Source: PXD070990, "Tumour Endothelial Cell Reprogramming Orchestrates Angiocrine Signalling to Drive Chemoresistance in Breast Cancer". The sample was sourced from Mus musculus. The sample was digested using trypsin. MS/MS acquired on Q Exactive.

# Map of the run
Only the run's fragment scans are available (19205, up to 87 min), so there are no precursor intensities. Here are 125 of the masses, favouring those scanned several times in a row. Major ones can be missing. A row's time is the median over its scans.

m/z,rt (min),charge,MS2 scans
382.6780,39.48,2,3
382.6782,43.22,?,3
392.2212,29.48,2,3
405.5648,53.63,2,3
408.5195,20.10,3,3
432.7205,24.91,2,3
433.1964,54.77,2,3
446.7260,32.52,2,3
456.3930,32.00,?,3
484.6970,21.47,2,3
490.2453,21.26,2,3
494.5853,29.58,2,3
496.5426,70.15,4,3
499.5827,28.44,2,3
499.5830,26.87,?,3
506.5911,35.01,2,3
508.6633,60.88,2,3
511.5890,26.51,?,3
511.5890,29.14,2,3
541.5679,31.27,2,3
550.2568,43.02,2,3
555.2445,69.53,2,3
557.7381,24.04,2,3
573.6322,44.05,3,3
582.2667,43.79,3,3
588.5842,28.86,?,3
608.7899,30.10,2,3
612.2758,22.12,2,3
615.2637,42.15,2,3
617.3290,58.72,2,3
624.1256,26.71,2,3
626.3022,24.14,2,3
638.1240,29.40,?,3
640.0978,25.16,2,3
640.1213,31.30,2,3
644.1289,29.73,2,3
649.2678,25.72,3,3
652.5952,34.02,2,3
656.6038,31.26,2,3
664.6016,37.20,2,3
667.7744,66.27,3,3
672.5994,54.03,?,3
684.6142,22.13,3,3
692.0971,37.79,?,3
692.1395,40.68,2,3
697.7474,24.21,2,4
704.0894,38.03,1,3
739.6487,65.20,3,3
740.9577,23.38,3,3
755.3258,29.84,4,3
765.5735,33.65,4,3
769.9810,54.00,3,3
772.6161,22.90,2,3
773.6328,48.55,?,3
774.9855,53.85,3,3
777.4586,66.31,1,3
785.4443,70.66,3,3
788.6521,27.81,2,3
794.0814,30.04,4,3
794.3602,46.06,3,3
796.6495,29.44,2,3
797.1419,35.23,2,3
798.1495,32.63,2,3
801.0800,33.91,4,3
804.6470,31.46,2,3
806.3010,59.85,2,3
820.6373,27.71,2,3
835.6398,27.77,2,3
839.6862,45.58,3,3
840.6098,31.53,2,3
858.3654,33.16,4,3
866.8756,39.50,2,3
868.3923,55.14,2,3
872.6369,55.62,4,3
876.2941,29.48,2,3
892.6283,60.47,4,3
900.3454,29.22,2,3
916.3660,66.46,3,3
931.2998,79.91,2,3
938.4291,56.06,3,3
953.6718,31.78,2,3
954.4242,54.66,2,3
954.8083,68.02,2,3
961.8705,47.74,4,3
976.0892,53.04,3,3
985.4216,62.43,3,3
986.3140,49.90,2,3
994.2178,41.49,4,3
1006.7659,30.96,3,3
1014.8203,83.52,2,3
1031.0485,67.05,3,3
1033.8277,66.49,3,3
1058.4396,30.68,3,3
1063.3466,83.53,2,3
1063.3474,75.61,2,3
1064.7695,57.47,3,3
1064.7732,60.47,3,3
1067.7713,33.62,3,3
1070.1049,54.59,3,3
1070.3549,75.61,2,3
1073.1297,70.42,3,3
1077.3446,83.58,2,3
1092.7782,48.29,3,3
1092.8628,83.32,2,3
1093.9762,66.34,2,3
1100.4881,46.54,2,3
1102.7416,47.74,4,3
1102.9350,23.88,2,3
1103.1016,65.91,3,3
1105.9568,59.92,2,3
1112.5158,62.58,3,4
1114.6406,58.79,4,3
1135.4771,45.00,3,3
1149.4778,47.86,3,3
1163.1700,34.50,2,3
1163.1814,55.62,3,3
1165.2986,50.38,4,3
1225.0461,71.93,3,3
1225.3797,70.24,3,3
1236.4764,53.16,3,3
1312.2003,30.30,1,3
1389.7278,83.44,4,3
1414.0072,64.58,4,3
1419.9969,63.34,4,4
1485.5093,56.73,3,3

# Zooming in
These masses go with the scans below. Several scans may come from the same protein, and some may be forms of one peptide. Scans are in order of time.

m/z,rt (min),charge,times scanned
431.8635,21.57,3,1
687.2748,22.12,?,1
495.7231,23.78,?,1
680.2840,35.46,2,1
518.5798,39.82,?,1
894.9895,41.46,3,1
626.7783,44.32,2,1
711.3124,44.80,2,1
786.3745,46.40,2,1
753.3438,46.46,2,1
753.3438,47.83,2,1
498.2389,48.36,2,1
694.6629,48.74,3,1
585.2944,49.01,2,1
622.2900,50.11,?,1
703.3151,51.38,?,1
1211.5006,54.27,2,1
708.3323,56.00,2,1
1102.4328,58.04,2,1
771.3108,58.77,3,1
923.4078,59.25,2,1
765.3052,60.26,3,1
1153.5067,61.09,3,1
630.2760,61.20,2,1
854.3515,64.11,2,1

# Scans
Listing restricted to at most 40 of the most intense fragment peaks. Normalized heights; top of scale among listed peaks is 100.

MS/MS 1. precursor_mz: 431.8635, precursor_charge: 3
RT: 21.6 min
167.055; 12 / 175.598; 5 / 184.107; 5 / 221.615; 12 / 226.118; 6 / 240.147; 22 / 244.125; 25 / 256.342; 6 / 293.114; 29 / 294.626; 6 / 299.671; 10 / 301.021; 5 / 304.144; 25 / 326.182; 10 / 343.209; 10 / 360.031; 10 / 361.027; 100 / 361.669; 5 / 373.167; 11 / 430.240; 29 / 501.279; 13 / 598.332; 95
Interpreted peaks: 598.332 [y6], 430.240 [y4], 304.144 [b2], 240.147 [b2-CH4SO], 501.279 [y5], 373.167 [b3-H3PO4], 343.209 [y3], 326.182 [y3-NH3], 299.671 [y6 2+], 226.118 [internal-PQ]
Proposed peptide: M[+15.9949]RS[+79.9663]PQPASPAR
Confidence: confident, 99%
Not ruled out: none
Protein: Synaptopodin (Synpo, E9Q3E2)

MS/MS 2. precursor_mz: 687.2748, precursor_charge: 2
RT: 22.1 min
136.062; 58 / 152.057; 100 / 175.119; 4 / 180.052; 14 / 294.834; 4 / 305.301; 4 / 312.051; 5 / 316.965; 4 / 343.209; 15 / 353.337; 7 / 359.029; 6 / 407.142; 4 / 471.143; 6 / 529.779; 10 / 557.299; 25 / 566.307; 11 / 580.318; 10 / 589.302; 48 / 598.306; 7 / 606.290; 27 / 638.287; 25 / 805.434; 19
Interpreted peaks: 638.287 [p-H3PO4 2+], 805.434 [y8-H3PO4], 343.209 [y3], 580.318 [y6-H3PO4], 471.143 [b3], 175.119 [y1], 407.142 [b3-CH4SO]
Proposed peptide: M[+15.9949]RS[+79.9663]PQPAS[+79.9663]PAR
Confidence: fairly confident, 90%
Not ruled out: none
Protein: Synaptopodin (Synpo, E9Q3E2)

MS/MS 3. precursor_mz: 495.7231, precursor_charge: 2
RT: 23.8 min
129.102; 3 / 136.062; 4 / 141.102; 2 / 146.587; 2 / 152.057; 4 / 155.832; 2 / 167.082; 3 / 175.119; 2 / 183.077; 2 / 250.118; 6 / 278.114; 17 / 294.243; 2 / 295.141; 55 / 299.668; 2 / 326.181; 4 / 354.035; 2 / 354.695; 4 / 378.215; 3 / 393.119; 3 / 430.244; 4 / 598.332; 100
Relative to scan 1, the neutral mass is about 303.14 Da lighter. Shared peaks include that scan's y4, y6 and y6 2+.
Interpreted peaks: 598.332 [y6], 295.141 [b3-H3PO4], 430.244 [y4], 326.181 [y3-NH3], 354.695 [y7-H2O 2+], 393.119 [b3], 167.082 [b2-H3PO4], 175.119 [y1], 299.668 [y6 2+]
Proposed peptide: S[+79.9663]PQPASPAR
Confidence: confident, 98%
Not ruled out: none
Protein: Synaptopodin (Synpo, E9Q3E2)

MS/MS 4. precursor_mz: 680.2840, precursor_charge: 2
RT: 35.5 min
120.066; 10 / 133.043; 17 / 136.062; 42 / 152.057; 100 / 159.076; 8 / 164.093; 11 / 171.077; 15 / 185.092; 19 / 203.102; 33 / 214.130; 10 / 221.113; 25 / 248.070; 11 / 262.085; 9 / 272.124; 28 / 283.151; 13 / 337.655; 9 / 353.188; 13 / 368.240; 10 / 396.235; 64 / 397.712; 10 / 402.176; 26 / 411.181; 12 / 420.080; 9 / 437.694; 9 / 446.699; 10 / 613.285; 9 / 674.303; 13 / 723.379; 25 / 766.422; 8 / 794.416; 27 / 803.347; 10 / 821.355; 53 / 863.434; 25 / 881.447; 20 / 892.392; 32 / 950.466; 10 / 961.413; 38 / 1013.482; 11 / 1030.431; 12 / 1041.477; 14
Interpreted peaks: 396.235 [b4-H3PO4], 821.355 [b7], 961.413 [b9-H2O], 203.102 [y2-H2O], 892.392 [b8], 794.416 [b8-H3PO4], 402.176 [b7-H2O 2+], 221.113 [y2], 723.379 [b7-H3PO4], 881.447 [b9-H3PO4], 133.043 [immonium C(cam)], 1041.477 [b10-H3PO4], 283.151 [b3-H3PO4], 674.303 [b6-H2O], 411.181 [b7 2+], 248.070 [internal-SC[+57.0215]], 446.699 [b8 2+], 120.066 [y1], 214.130 [b2], 397.712 [b8-H3PO4 2+], 803.347 [b7-H2O], 337.655 [b6-H2O 2+], 437.694 [b8-H2O 2+], 262.085 [internal-C[+57.0215]T], 159.076 [internal-AS]
Proposed peptide: RGS[+79.9663]LPTEASC[+57.0215]TT
Confidence: confident, 99%
Not ruled out: none
Protein: Synaptopodin (Synpo, E9Q3E2)

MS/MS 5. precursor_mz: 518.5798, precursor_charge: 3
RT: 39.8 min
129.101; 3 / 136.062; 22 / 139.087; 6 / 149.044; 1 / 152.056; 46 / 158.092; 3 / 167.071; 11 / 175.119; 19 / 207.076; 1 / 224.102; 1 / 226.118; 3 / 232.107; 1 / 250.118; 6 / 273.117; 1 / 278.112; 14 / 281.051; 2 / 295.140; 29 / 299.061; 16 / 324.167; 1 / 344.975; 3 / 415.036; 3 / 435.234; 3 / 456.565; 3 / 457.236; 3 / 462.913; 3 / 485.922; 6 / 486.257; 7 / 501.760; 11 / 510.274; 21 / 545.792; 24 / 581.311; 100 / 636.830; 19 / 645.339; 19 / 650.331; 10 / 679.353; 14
Interpreted peaks: 581.311 [y10 2+], 295.140 [b3-H3PO4], 545.792 [y9 2+], 510.274 [y8 2+], 636.830 [y11-NH3 2+], 645.339 [y11 2+], 175.119 [y1], 679.353 [y5], 501.760 [y8-NH3 2+], 486.257 [p-H3PO4 3+ M+1], 485.922 [p-H3PO4 3+], 435.234 [y3], 462.913 [y12 3+], 226.118 [internal-PQ], 158.092 [y1-NH3]
Proposed peptide: S[+79.9663]PQAAPSRPFPYR
Confidence: confident, 99%
Not ruled out: none
Protein: Synaptopodin (Synpo, E9Q3E2)

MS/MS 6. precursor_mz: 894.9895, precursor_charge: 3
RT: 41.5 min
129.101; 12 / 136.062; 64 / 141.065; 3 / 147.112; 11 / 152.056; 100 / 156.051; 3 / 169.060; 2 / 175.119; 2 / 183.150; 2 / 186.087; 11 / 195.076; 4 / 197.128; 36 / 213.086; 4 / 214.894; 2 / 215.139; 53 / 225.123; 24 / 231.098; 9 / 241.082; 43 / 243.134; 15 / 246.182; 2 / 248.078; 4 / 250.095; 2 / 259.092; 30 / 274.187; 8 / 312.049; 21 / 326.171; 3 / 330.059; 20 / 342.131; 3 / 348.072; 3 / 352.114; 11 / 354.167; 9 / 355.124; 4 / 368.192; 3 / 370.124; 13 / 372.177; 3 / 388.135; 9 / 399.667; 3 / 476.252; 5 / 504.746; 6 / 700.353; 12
Interpreted peaks: 215.139 [a2], 225.123 [b2-H2O], 243.134 [b2], 370.124 [internal-EEE-H2O], 700.353 [y6-H3PO4], 129.101 [y1-H2O], 147.112 [y1], 354.167 [b3-H2O], 388.135 [internal-EEE], 476.252 [y4-H3PO4], 372.177 [b3], 399.667 [y6 2+], 246.182 [y2]
Proposed peptide: ELEEEEENS[+79.9663]DEDELDSHT[+79.9663]M[+15.9949]VK
Confidence: tentative, 45%
Not ruled out: ELEEEEENS[+79.9663]DEDELDS[+79.9663]HTM[+15.9949]VK - doubtful, 35%; ELEEEEENSDEDELDS[+79.9663]HT[+79.9663]M[+15.9949]VK - doubtful, 10%
Too few site-determining ions to place the modification firmly.
Protein: Serine/threonine-protein kinase 3 (Stk3, Q9JI10)

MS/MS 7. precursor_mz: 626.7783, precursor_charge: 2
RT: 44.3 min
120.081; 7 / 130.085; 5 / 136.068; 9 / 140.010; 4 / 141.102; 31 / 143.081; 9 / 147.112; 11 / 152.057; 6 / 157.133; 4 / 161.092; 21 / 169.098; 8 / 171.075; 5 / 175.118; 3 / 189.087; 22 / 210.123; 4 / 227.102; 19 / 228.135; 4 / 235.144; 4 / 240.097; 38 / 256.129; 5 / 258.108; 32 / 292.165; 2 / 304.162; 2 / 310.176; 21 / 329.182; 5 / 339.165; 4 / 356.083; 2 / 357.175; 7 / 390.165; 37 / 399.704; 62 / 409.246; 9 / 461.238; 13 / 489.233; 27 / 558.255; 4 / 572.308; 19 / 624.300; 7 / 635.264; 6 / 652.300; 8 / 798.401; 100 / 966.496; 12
Interpreted peaks: 798.401 [y6], 399.704 [y6 2+], 390.165 [internal-PEY], 258.108 [b3-H3PO4], 489.233 [internal-VPEY], 189.087 [b2], 161.092 [a2], 310.176 [y2], 572.308 [y4], 227.102 [internal-PE], 966.496 [y8-H3PO4], 147.112 [y1], 409.246 [y3], 652.300 [internal-PEYVY], 357.175 [b4-H3PO4], 130.085 [y1-NH3], 171.075 [b2-H2O], 356.083 [b3], 292.165 [y2-H2O]
Proposed peptide: TSS[+79.9663]VPEYVYK
Confidence: fairly confident, 90%
Not ruled out: TS[+79.9663]SVPEYVYK - doubtful, 5%
Too few site-determining ions to place the modification firmly.
Protein: Plakophilin-2 (Pkp2, Q9CQ73)

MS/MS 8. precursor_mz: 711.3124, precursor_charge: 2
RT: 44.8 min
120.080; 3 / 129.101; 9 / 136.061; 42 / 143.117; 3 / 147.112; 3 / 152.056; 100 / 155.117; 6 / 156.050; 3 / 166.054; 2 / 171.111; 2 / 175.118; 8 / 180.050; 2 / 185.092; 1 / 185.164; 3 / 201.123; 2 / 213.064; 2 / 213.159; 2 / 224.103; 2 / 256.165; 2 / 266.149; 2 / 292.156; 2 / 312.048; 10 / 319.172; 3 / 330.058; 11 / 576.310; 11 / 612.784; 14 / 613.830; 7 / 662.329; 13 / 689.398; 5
Interpreted peaks: 662.329 [p-H3PO4 2+], 576.310 [y6], 175.118 [y1], 689.398 [y7], 319.172 [y3], 201.123 [b2]
Proposed peptide: LSS[+79.9663]M[+15.9949]AM[+15.9949]ISGLSGR
Confidence: fairly confident, 85%
Not ruled out: LS[+79.9663]SM[+15.9949]AM[+15.9949]ISGLSGR - doubtful, 5%
Too few site-determining ions to place the modification firmly.
Protein: Myosin light chain kinase, smooth muscle (Mylk, Q6PDN3)

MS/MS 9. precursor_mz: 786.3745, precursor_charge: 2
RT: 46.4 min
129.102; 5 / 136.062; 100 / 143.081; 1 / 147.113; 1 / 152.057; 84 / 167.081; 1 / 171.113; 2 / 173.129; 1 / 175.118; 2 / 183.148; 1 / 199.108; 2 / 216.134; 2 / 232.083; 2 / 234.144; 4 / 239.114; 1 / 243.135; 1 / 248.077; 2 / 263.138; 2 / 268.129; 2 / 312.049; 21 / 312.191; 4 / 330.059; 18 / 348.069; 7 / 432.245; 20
Interpreted peaks: 432.245 [y4], 129.102 [y1-H2O], 234.144 [y2], 312.191 [b3], 199.108 [b2], 171.113 [a2], 216.134 [y2-H2O], 147.113 [y1]
Proposed peptide: TPLSQSM[+15.9949]S[+79.9663]VLPTSK
Confidence: tentative, 40%
Not ruled out: TPLS[+79.9663]QSM[+15.9949]SVLPTSK - doubtful, 25%; TPLSQS[+79.9663]M[+15.9949]SVLPTSK - doubtful, 25%
Too few site-determining ions to place the modification firmly.
Protein: Rab11 family-interacting protein 1 (Rab11fip1, Q9D620)

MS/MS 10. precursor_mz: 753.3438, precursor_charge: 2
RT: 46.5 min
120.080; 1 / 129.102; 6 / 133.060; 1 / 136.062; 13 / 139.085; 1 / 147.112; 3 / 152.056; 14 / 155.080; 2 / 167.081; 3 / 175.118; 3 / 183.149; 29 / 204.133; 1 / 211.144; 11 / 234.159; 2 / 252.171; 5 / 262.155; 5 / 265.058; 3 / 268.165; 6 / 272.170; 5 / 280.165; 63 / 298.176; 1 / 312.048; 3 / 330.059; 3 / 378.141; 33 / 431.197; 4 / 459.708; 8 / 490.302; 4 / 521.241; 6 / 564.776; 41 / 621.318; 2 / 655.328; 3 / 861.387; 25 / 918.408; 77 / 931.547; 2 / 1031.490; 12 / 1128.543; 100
Interpreted peaks: 1128.543 [y11], 918.408 [y9], 280.165 [b3-H3PO4], 564.776 [y11 2+], 378.141 [b3], 183.149 [internal-PL-CO], 861.387 [y8], 1031.490 [y10], 211.144 [internal-PL], 459.708 [y9 2+], 268.165 [internal-PIG], 272.170 [y2], 431.197 [y8 2+], 490.302 [b5-H3PO4], 175.118 [y1], 167.081 [b2-H3PO4], 265.058 [b2], 155.080 [internal-GP], 621.318 [y12 2+]
Proposed peptide: S[+79.9663]PLPIGPSSC[+57.0215]ASPR
Confidence: confident, 99%
Not ruled out: none
Protein: Synaptopodin (Synpo, E9Q3E2)

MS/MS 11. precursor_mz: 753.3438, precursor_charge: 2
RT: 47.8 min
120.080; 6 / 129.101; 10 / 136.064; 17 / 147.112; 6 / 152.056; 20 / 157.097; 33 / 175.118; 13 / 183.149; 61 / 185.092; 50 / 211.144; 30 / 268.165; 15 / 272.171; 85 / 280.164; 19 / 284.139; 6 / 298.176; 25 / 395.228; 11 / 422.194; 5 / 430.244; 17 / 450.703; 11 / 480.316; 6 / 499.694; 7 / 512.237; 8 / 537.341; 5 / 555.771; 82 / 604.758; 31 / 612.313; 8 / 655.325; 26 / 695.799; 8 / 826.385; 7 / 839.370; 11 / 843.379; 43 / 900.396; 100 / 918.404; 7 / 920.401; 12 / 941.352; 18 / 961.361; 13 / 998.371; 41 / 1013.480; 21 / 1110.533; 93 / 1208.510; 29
Interpreted peaks: 900.396 [y9-H3PO4], 1110.533 [y11-H3PO4], 272.171 [y2], 555.771 [y11-H3PO4 2+], 183.149 [internal-PL-CO], 185.092 [b2], 843.379 [y8-H3PO4], 998.371 [y9], 157.097 [a2], 604.758 [y11 2+], 211.144 [internal-PL], 1208.510 [y11], 298.176 [b3], 1013.480 [y10-H3PO4], 280.164 [b3-H2O], 941.352 [y8], 430.244 [y4], 268.165 [internal-PIG], 175.118 [y1], 450.703 [y9-H3PO4 2+], 395.228 [b4], 612.313 [y12-H3PO4 2+], 499.694 [y9 2+], 422.194 [y8-H3PO4 2+]
Proposed peptide: SPLPIGPS[+79.9663]SC[+57.0215]ASPR
Confidence: doubtful, 35%
Not ruled out: SPLPIGPSSC[+57.0215]AS[+79.9663]PR - doubtful, 35%; SPLPIGPSS[+79.9663]C[+57.0215]ASPR - doubtful, 25%
Too few site-determining ions to place the modification firmly.
Protein: Synaptopodin (Synpo, E9Q3E2)

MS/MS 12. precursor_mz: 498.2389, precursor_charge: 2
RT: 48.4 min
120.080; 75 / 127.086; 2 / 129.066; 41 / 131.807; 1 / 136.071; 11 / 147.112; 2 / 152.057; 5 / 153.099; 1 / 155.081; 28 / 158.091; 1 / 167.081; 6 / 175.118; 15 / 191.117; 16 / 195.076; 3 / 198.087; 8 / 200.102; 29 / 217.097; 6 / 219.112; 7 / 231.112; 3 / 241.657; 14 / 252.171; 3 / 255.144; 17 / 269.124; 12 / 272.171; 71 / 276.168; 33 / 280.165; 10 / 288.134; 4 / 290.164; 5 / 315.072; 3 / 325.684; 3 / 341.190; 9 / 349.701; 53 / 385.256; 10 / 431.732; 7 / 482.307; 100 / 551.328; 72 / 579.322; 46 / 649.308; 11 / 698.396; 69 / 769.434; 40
Interpreted peaks: 482.307 [y4], 120.080 [immonium F], 551.328 [y5-H3PO4], 272.171 [y2], 698.396 [y6-H3PO4], 349.701 [y6-H3PO4 2+], 129.066 [b2], 769.434 [y7-H3PO4], 276.168 [y5-H3PO4 2+], 200.102 [b3], 255.144 [y2-NH3], 191.117 [internal-AF-CO], 175.118 [y1], 241.657 [y4 2+], 649.308 [y5], 385.256 [y3], 219.112 [internal-AF], 315.072 [internal-FS[+79.9663]], 158.091 [y1-NH3]
Proposed peptide: GAAFS[+79.9663]PIPR
Confidence: confident, 99%
Not ruled out: none
Protein: Synaptopodin (Synpo, E9Q3E2)

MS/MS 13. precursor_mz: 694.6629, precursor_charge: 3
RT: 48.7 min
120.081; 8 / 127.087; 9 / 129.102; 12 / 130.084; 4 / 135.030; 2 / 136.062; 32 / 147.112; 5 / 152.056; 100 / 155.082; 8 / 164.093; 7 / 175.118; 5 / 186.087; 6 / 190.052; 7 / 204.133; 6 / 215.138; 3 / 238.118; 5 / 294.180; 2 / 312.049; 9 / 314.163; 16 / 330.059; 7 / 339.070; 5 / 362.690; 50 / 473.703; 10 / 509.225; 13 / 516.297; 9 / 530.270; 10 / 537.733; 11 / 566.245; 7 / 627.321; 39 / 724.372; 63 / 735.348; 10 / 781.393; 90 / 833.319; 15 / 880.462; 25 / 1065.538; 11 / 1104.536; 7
Interpreted peaks: 781.393 [y9], 724.372 [y8], 362.690 [y8 2+], 627.321 [y7], 880.462 [y10], 314.163 [y7 2+], 833.319 [b9], 1065.538 [y13], 530.270 [y6], 127.087 [internal-GP-CO], 155.082 [internal-GP], 1104.536 [b14-H3PO4], 186.087 [internal-AGG], 339.070 [b3], 175.118 [y1]
Proposed peptide: NGS[+79.9663]PTPAGALAGGAVGPPGGPGSR
Confidence: leaning, 75%
Not ruled out: NGSPT[+79.9663]PAGALAGGAVGPPGGPGSR - doubtful, 10%
Too few site-determining ions to place the modification firmly.
Protein: Protein FAM117B (Fam117b, Q3U3E2)

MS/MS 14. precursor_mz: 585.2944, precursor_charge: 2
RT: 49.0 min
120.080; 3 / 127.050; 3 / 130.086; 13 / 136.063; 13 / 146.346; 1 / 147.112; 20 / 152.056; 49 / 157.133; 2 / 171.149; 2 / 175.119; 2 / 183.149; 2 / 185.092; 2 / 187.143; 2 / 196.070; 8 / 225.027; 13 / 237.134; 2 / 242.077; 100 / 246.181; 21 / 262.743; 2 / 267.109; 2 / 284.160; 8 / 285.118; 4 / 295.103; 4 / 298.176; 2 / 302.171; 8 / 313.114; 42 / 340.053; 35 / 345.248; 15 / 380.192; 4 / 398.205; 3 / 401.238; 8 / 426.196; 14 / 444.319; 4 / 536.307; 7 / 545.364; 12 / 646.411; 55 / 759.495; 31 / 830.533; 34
Interpreted peaks: 242.077 [b3-H3PO4], 646.411 [y6], 313.114 [b4-H3PO4], 340.053 [b3], 830.533 [y8], 759.495 [y7], 246.181 [y2], 147.112 [y1], 345.248 [y3], 426.196 [b5-H3PO4], 130.086 [y1-NH3], 225.027 [b2], 545.364 [y5], 302.171 [internal-TTV], 401.238 [internal-TTVV], 284.160 [internal-TTV-H2O], 536.307 [p-H3PO4 2+], 444.319 [y4], 127.050 [b2-H3PO4]
Proposed peptide: S[+79.9663]GDALTTVVVK
Confidence: confident, 99%
Not ruled out: none
Protein: Smad nuclear-interacting protein 1 (Snip1, Q8BIZ6)

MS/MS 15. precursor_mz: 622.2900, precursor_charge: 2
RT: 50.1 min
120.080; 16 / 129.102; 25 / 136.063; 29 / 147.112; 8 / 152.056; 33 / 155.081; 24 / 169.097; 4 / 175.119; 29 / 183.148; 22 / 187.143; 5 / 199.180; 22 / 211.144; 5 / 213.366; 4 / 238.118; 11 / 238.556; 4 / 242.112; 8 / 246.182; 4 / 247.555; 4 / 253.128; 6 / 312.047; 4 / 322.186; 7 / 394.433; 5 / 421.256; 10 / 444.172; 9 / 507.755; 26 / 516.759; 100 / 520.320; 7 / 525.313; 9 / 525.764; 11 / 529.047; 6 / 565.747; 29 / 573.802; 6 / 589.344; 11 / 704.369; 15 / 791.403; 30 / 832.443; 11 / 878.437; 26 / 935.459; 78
Interpreted peaks: 516.759 [y10-H3PO4 2+], 935.459 [y9-H3PO4], 791.403 [y7-H3PO4], 565.747 [y10 2+], 175.119 [y1], 878.437 [y8-H3PO4], 155.081 [internal-PG], 183.148 [a2], 120.080 [immonium F], 704.369 [y6-H3PO4], 589.344 [y5-H3PO4], 421.256 [y3], 444.172 [internal-PGSSD], 242.112 [internal-PGS], 520.320 [y4], 322.186 [y2], 211.144 [b2]
Proposed peptide: LPGSSDS[+79.9663]VVFR
Confidence: fairly confident, 95%
Not ruled out: none
Protein: Rho guanine nucleotide exchange factor 5 (Arhgef5, E9Q7D5)

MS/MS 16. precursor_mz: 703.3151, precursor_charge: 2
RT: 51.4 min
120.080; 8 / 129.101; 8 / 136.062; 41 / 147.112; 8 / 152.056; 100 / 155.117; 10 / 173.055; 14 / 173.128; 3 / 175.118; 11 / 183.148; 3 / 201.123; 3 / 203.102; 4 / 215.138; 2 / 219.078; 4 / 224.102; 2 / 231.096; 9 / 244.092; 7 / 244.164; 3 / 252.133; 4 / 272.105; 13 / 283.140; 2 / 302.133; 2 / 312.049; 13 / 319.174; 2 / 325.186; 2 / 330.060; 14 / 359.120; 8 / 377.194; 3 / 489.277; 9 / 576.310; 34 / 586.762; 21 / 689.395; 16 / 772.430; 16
Compared with scan 8, the neutral mass is about 15.99 Da lighter. Recurring here: that scan's b2, y1, y3, y6 and y7.
Interpreted peaks: 576.310 [y6], 689.395 [y7], 772.430 [y8-CH4SO], 175.118 [y1], 489.277 [y5], 173.128 [a2], 201.123 [b2], 319.174 [y3]
Proposed peptide: LSS[+79.9663]MAM[+15.9949]ISGLSGR
Confidence: leaning, 65%
Not ruled out: LSS[+79.9663]M[+15.9949]AMISGLSGR - doubtful, 30%
Too few site-determining ions to place the modification firmly.
Protein: Myosin light chain kinase, smooth muscle (Mylk, Q6PDN3)

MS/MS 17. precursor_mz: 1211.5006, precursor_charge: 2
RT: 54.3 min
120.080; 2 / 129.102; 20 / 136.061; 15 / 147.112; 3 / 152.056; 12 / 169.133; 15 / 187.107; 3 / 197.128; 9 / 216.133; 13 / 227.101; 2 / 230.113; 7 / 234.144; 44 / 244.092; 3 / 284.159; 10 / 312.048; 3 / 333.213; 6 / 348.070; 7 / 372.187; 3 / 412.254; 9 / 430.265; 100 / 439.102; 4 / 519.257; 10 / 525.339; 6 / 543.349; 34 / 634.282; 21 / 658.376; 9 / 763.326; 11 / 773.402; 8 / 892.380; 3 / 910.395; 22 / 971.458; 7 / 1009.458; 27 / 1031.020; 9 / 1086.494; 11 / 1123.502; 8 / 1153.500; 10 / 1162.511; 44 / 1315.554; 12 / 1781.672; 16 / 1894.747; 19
Interpreted peaks: 430.265 [y4], 234.144 [y2], 1162.511 [p-H3PO4 2+], 543.349 [y5], 1009.458 [b9], 910.395 [b8], 634.282 [b6], 129.102 [y1-H2O], 1894.747 [b17-H3PO4], 1781.672 [b16-H3PO4], 169.133 [internal-PV-CO], 216.133 [y2-H2O], 1315.554 [y12-H3PO4], 763.326 [b7], 1086.494 [y10-H3PO4], 519.257 [b5], 284.159 [internal-PVS], 658.376 [y6], 412.254 [y4-H2O], 197.128 [internal-PV], 773.402 [y7], 1123.502 [b10], 971.458 [y9-H3PO4], 525.339 [y5-H2O], 333.213 [y3], 892.380 [b8-H2O], 147.112 [y1], 372.187 [b4], 244.092 [internal-GGE], 187.107 [internal-VS], 120.080 [immonium F]
Proposed peptide: KGGEFDEFVNDDT[+79.9663]DDDLPVSK
Confidence: confident, 99%
Not ruled out: none
Protein: RNA polymerase-associated protein CTR9 homolog (Ctr9, Q62018)

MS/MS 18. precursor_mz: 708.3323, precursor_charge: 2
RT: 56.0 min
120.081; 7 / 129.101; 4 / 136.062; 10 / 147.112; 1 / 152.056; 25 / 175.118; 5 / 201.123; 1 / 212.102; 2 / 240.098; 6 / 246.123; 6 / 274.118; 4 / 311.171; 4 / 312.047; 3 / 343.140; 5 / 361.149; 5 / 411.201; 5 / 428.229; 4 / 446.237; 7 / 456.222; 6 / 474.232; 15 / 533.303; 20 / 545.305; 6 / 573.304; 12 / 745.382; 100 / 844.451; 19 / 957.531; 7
Interpreted peaks: 745.382 [y7], 533.303 [y5], 844.451 [y8], 474.232 [b5-H3PO4], 573.304 [b6-H3PO4], 120.081 [immonium F], 957.531 [y9], 175.118 [y1], 361.149 [b4-H3PO4], 274.118 [b3-H2O], 201.123 [internal-TV]
Proposed peptide: GSFS[+79.9663]LVPDSTVAR
Confidence: tentative, 60%
Not ruled out: GS[+79.9663]FSLVPDSTVAR - doubtful, 30%
Too few site-determining ions to place the modification firmly.
Protein: Rho guanine nucleotide exchange factor 5 (Arhgef5, E9Q7D5)

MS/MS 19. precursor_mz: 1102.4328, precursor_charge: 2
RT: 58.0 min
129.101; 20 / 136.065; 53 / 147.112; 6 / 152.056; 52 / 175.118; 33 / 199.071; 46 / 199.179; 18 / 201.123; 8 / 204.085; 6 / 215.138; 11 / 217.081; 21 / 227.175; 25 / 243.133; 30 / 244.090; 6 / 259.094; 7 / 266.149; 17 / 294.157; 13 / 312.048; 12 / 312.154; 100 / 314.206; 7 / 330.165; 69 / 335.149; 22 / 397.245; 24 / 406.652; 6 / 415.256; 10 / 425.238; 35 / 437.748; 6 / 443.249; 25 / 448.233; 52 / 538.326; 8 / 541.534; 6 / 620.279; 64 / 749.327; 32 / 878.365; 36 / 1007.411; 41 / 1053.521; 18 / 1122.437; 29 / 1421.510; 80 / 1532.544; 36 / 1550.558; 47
Interpreted peaks: 312.154 [b3-H2O], 1421.510 [y12-H3PO4], 330.165 [b3], 620.279 [y5], 448.233 [y3], 1550.558 [y13-H3PO4], 199.071 [b2-H2O], 1007.411 [y8], 878.365 [y7], 425.238 [b4-H2O], 175.118 [y1], 749.327 [y6], 243.133 [internal-LE], 1122.437 [y9], 227.175 [internal-LL], 443.249 [b4], 335.149 [y2], 217.081 [b2], 199.179 [internal-LL-CO], 215.138 [internal-LE-CO], 415.256 [a4], 538.326 [b5-H2O], 201.123 [internal-SL], 259.094 [internal-EE], 314.206 [internal-SLL]
Proposed peptide: ESLLLEDS[+79.9663]DDEEEGDLC[+57.0215]R
Confidence: confident, 99%
Not ruled out: none
Protein: E3 ubiquitin-protein ligase MARCHF7 (Marchf7, Q9WV66)

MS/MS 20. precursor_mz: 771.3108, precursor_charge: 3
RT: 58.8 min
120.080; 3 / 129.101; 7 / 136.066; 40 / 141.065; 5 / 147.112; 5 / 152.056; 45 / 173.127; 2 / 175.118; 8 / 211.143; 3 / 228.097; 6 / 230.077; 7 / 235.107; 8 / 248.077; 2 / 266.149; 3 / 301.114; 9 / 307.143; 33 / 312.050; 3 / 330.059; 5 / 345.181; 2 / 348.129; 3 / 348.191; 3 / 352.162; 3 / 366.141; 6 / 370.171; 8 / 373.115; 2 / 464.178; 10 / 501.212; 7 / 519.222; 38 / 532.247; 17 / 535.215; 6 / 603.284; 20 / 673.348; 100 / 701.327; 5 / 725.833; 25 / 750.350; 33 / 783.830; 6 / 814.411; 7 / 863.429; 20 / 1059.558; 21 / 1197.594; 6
Interpreted peaks: 519.222 [y4], 307.143 [y2], 464.178 [b5], 370.171 [internal-PGSQ], 814.411 [y7-H3PO4], 129.101 [y1-H2O], 230.077 [b3], 501.212 [y4-H2O], 783.830 [y14-H3PO4 2+], 147.112 [y1], 701.327 [y6-H3PO4], 348.191 [internal-YAL], 373.115 [internal-PDC[+57.0215]]
Proposed peptide: GGDYALAPGSQTS[+79.9663]DLS[+79.9663]LPDC[+57.0215]K
Confidence: doubtful, 35%
Not ruled out: GGDYALAPGS[+79.9663]QTSDLS[+79.9663]LPDC[+57.0215]K - doubtful, 30%; GGDYALAPGSQT[+79.9663]SDLS[+79.9663]LPDC[+57.0215]K - doubtful, 25%
Too few site-determining ions to place the modification firmly.
Protein: H-2 class I histocompatibility antigen, K-Q alpha chain (H2-K1, P14428)

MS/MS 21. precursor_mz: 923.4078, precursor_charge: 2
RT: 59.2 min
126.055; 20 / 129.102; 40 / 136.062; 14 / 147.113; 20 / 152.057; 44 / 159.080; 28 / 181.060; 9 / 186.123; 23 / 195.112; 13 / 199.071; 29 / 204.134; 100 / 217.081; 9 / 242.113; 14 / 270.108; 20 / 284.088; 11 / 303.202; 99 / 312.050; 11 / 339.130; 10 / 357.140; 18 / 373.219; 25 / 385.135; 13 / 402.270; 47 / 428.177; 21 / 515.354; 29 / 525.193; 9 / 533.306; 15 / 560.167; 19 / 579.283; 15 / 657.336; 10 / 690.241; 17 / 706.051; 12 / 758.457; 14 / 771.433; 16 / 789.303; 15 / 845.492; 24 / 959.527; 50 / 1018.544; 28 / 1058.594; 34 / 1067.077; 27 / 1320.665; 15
Interpreted peaks: 204.134 [y2], 303.202 [y3], 959.527 [y9], 402.270 [y4], 129.102 [y1-H2O], 1058.594 [y10], 515.354 [y5], 845.492 [y8], 186.123 [y2-H2O], 428.177 [b5-H3PO4], 147.113 [y1], 357.140 [b4-H3PO4], 690.241 [b7-H3PO4], 789.303 [b8-H3PO4], 1320.665 [y12], 758.457 [y7], 242.113 [b3-H3PO4]
Proposed peptide: SAT[+79.9663]DADM[+15.9949]VNSGWLVVGK
Confidence: leaning, 75%
Not ruled out: S[+79.9663]ATDADM[+15.9949]VNSGWLVVGK - doubtful, 20%
Too few site-determining ions to place the modification firmly.
Protein: Golgi-specific brefeldin A-resistance guanine nucleotide exchange factor 1 (Gbf1, Q6DFZ1)

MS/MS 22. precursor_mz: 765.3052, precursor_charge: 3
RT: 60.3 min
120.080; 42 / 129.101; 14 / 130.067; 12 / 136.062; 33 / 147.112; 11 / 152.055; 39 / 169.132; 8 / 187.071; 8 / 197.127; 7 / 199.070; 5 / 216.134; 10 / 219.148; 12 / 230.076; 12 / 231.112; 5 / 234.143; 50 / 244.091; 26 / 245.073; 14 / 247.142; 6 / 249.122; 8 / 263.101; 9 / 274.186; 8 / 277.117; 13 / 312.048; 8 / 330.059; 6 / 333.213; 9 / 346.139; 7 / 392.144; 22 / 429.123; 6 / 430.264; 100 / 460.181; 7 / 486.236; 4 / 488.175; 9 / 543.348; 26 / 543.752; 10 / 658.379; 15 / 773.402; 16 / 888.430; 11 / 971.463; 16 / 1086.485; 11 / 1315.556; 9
Compared with scan 17, this peptide measures about 128.09 Da lighter. Shared peaks include scan 17's y1, y2, y3, y4, y5, y6 and y7. Shifted by that mass: scan 17's b4 to 244.091 (b3 here).
Interpreted peaks: 430.264 [y4], 234.143 [y2], 120.080 [immonium F], 244.091 [b3], 543.348 [y5], 392.144 [internal-EFD], 773.402 [y7], 971.463 [y9-H3PO4], 658.379 [y6], 129.101 [y1-H2O], 277.117 [internal-EF], 230.076 [internal-ND], 219.148 [internal-FV-CO], 147.112 [y1], 1086.485 [y10-H3PO4], 888.430 [y8], 216.134 [y2-H2O], 543.752 [y10-H3PO4 2+], 488.175 [b5-H2O], 1315.556 [y12-H3PO4], 263.101 [internal-FD], 333.213 [y3], 169.132 [internal-PV-CO], 249.122 [internal-EF-CO], 187.071 [internal-GE], 197.127 [internal-PV], 247.142 [internal-FV], 486.236 [y9-H3PO4 2+]
Proposed peptide: GGEFDEFVNDDT[+79.9663]DDDLPVSK
Confidence: confident, 99%
Not ruled out: none
Protein: RNA polymerase-associated protein CTR9 homolog (Ctr9, Q62018)

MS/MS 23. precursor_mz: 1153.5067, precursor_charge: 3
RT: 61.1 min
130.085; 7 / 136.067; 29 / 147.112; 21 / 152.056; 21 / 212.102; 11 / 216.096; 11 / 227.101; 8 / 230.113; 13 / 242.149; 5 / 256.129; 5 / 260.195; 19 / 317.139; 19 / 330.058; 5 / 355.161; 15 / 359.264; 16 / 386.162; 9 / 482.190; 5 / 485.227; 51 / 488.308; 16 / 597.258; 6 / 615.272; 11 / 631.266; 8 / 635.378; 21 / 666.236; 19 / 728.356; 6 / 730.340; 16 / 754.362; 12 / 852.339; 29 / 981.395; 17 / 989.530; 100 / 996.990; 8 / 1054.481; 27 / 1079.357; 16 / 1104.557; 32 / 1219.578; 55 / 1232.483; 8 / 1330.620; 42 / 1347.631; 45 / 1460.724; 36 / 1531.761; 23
Interpreted peaks: 989.530 [y8], 1219.578 [y10], 485.227 [b4-H3PO4], 1347.631 [y11], 1330.620 [y11-NH3], 1460.724 [y12], 1104.557 [y9], 852.339 [b7-H3PO4], 1531.761 [y13], 147.112 [y1], 635.378 [y5], 260.195 [y2], 317.139 [b2], 666.236 [b5-H2O], 981.395 [b8-H3PO4], 730.340 [internal-PEQFEV], 488.308 [y4], 1079.357 [b8], 359.264 [y3], 355.161 [internal-PEQ], 230.113 [internal-TQ], 212.102 [internal-TQ-H2O], 386.162 [b3-H3PO4], 227.101 [internal-PE], 130.085 [y1-NH3], 242.149 [internal-IQ]
Proposed peptide: RC[+57.0215]S[+79.9663]VTS[+79.9663]VESTVSSGTQTAIQDDPEQFEVIK
Confidence: tentative, 50%
Not ruled out: RC[+57.0215]S[+79.9663]VT[+79.9663]SVESTVSSGTQTAIQDDPEQFEVIK - tentative, 45%
Too few site-determining ions to place the modification firmly.
Protein: Brefeldin A-inhibited guanine nucleotide-exchange protein 2 (Arfgef2, A2A5R2)

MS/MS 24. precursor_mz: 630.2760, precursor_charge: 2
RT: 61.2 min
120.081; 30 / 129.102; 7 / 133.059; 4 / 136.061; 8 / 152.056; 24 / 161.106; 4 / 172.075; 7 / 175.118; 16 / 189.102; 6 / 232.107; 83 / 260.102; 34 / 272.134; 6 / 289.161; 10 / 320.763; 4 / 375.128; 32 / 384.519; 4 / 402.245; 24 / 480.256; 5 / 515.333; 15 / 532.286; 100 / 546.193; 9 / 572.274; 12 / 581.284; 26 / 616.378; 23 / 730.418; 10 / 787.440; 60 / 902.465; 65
Interpreted peaks: no assignments
Proposed peptide: not identified

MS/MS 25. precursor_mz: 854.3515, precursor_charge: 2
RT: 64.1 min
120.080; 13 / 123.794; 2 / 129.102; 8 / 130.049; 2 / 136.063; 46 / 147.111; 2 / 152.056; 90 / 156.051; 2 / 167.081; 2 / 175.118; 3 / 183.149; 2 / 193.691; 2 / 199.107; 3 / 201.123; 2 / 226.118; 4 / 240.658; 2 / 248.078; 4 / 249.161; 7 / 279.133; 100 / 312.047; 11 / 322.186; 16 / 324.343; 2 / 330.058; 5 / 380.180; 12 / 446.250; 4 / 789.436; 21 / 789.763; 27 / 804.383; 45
Interpreted peaks: no assignments
Proposed peptide: no peptide assigned

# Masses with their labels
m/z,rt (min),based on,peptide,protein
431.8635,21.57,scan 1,M[+15.9949]RS[+79.9663]PQPASPAR,Synpo
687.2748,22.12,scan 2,M[+15.9949]RS[+79.9663]PQPAS[+79.9663]PAR,Synpo
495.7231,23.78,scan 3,S[+79.9663]PQPASPAR,Synpo
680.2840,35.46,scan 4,RGS[+79.9663]LPTEASC[+57.0215]TT,Synpo
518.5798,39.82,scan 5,S[+79.9663]PQAAPSRPFPYR,Synpo
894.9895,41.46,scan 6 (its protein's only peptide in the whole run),ELEEEEENS[+79.9663]DEDELDSHT[+79.9663]M[+15.9949]VK (site uncertain),Stk3 (rests on one peptide)
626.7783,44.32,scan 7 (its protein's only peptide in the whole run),TSS[+79.9663]VPEYVYK (site uncertain),Pkp2 (rests on one peptide)
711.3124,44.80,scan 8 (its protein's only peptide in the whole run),LSS[+79.9663]M[+15.9949]AM[+15.9949]ISGLSGR (site uncertain),Mylk (rests on one peptide)
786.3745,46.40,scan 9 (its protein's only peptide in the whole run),TPLSQSM[+15.9949]S[+79.9663]VLPTSK (site uncertain),Rab11fip1 (rests on one peptide)
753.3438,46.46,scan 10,S[+79.9663]PLPIGPSSC[+57.0215]ASPR,Synpo
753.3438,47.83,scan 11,SPLPIGPS[+79.9663]SC[+57.0215]ASPR (site uncertain),Synpo
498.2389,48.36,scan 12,GAAFS[+79.9663]PIPR,Synpo
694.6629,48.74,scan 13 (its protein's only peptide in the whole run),NGS[+79.9663]PTPAGALAGGAVGPPGGPGSR (site uncertain),Fam117b (rests on one peptide)
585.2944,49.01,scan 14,S[+79.9663]GDALTTVVVK,Snip1
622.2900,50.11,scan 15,LPGSSDS[+79.9663]VVFR,Arhgef5
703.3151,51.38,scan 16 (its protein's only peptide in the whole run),LSS[+79.9663]MAM[+15.9949]ISGLSGR (site uncertain),Mylk (rests on one peptide)
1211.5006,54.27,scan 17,KGGEFDEFVNDDT[+79.9663]DDDLPVSK,Ctr9
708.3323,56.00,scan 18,GSFS[+79.9663]LVPDSTVAR (site uncertain),Arhgef5
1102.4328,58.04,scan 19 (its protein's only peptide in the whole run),ESLLLEDS[+79.9663]DDEEEGDLC[+57.0215]R,Marchf7 (rests on one peptide)
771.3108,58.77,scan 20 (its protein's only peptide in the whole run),GGDYALAPGSQTS[+79.9663]DLS[+79.9663]LPDC[+57.0215]K (site uncertain),H2-K1 (rests on one peptide)
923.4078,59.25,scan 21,SAT[+79.9663]DADM[+15.9949]VNSGWLVVGK (site uncertain),Gbf1
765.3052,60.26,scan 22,GGEFDEFVNDDT[+79.9663]DDDLPVSK,Ctr9
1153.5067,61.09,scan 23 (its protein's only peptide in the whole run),RC[+57.0215]S[+79.9663]VTS[+79.9663]VESTVSSGTQTAIQDDPEQFEVIK (site uncertain),Arfgef2 (rests on one peptide)
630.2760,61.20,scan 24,unknown,-
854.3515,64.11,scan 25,unknown,-

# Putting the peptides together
- Scans 1, 2, 3, 4, 5, 10, 11 and 12: 6 peptides of Synaptopodin (Synpo, E9Q3E2). These scans cover residues 1000-1010, 1014-1049 and 1089-1100 of its 1100 residues.
- Scans 15 and 18: 2 peptides of Rho guanine nucleotide exchange factor 5 (Arhgef5, E9Q7D5). These scans cover residues 759-771 and 1046-1056 of its 1581 residues.
- Scans 17 and 22: 2 peptides of RNA polymerase-associated protein CTR9 homolog (Ctr9, Q62018). These scans cover residues 913-933 of its 1173 residues.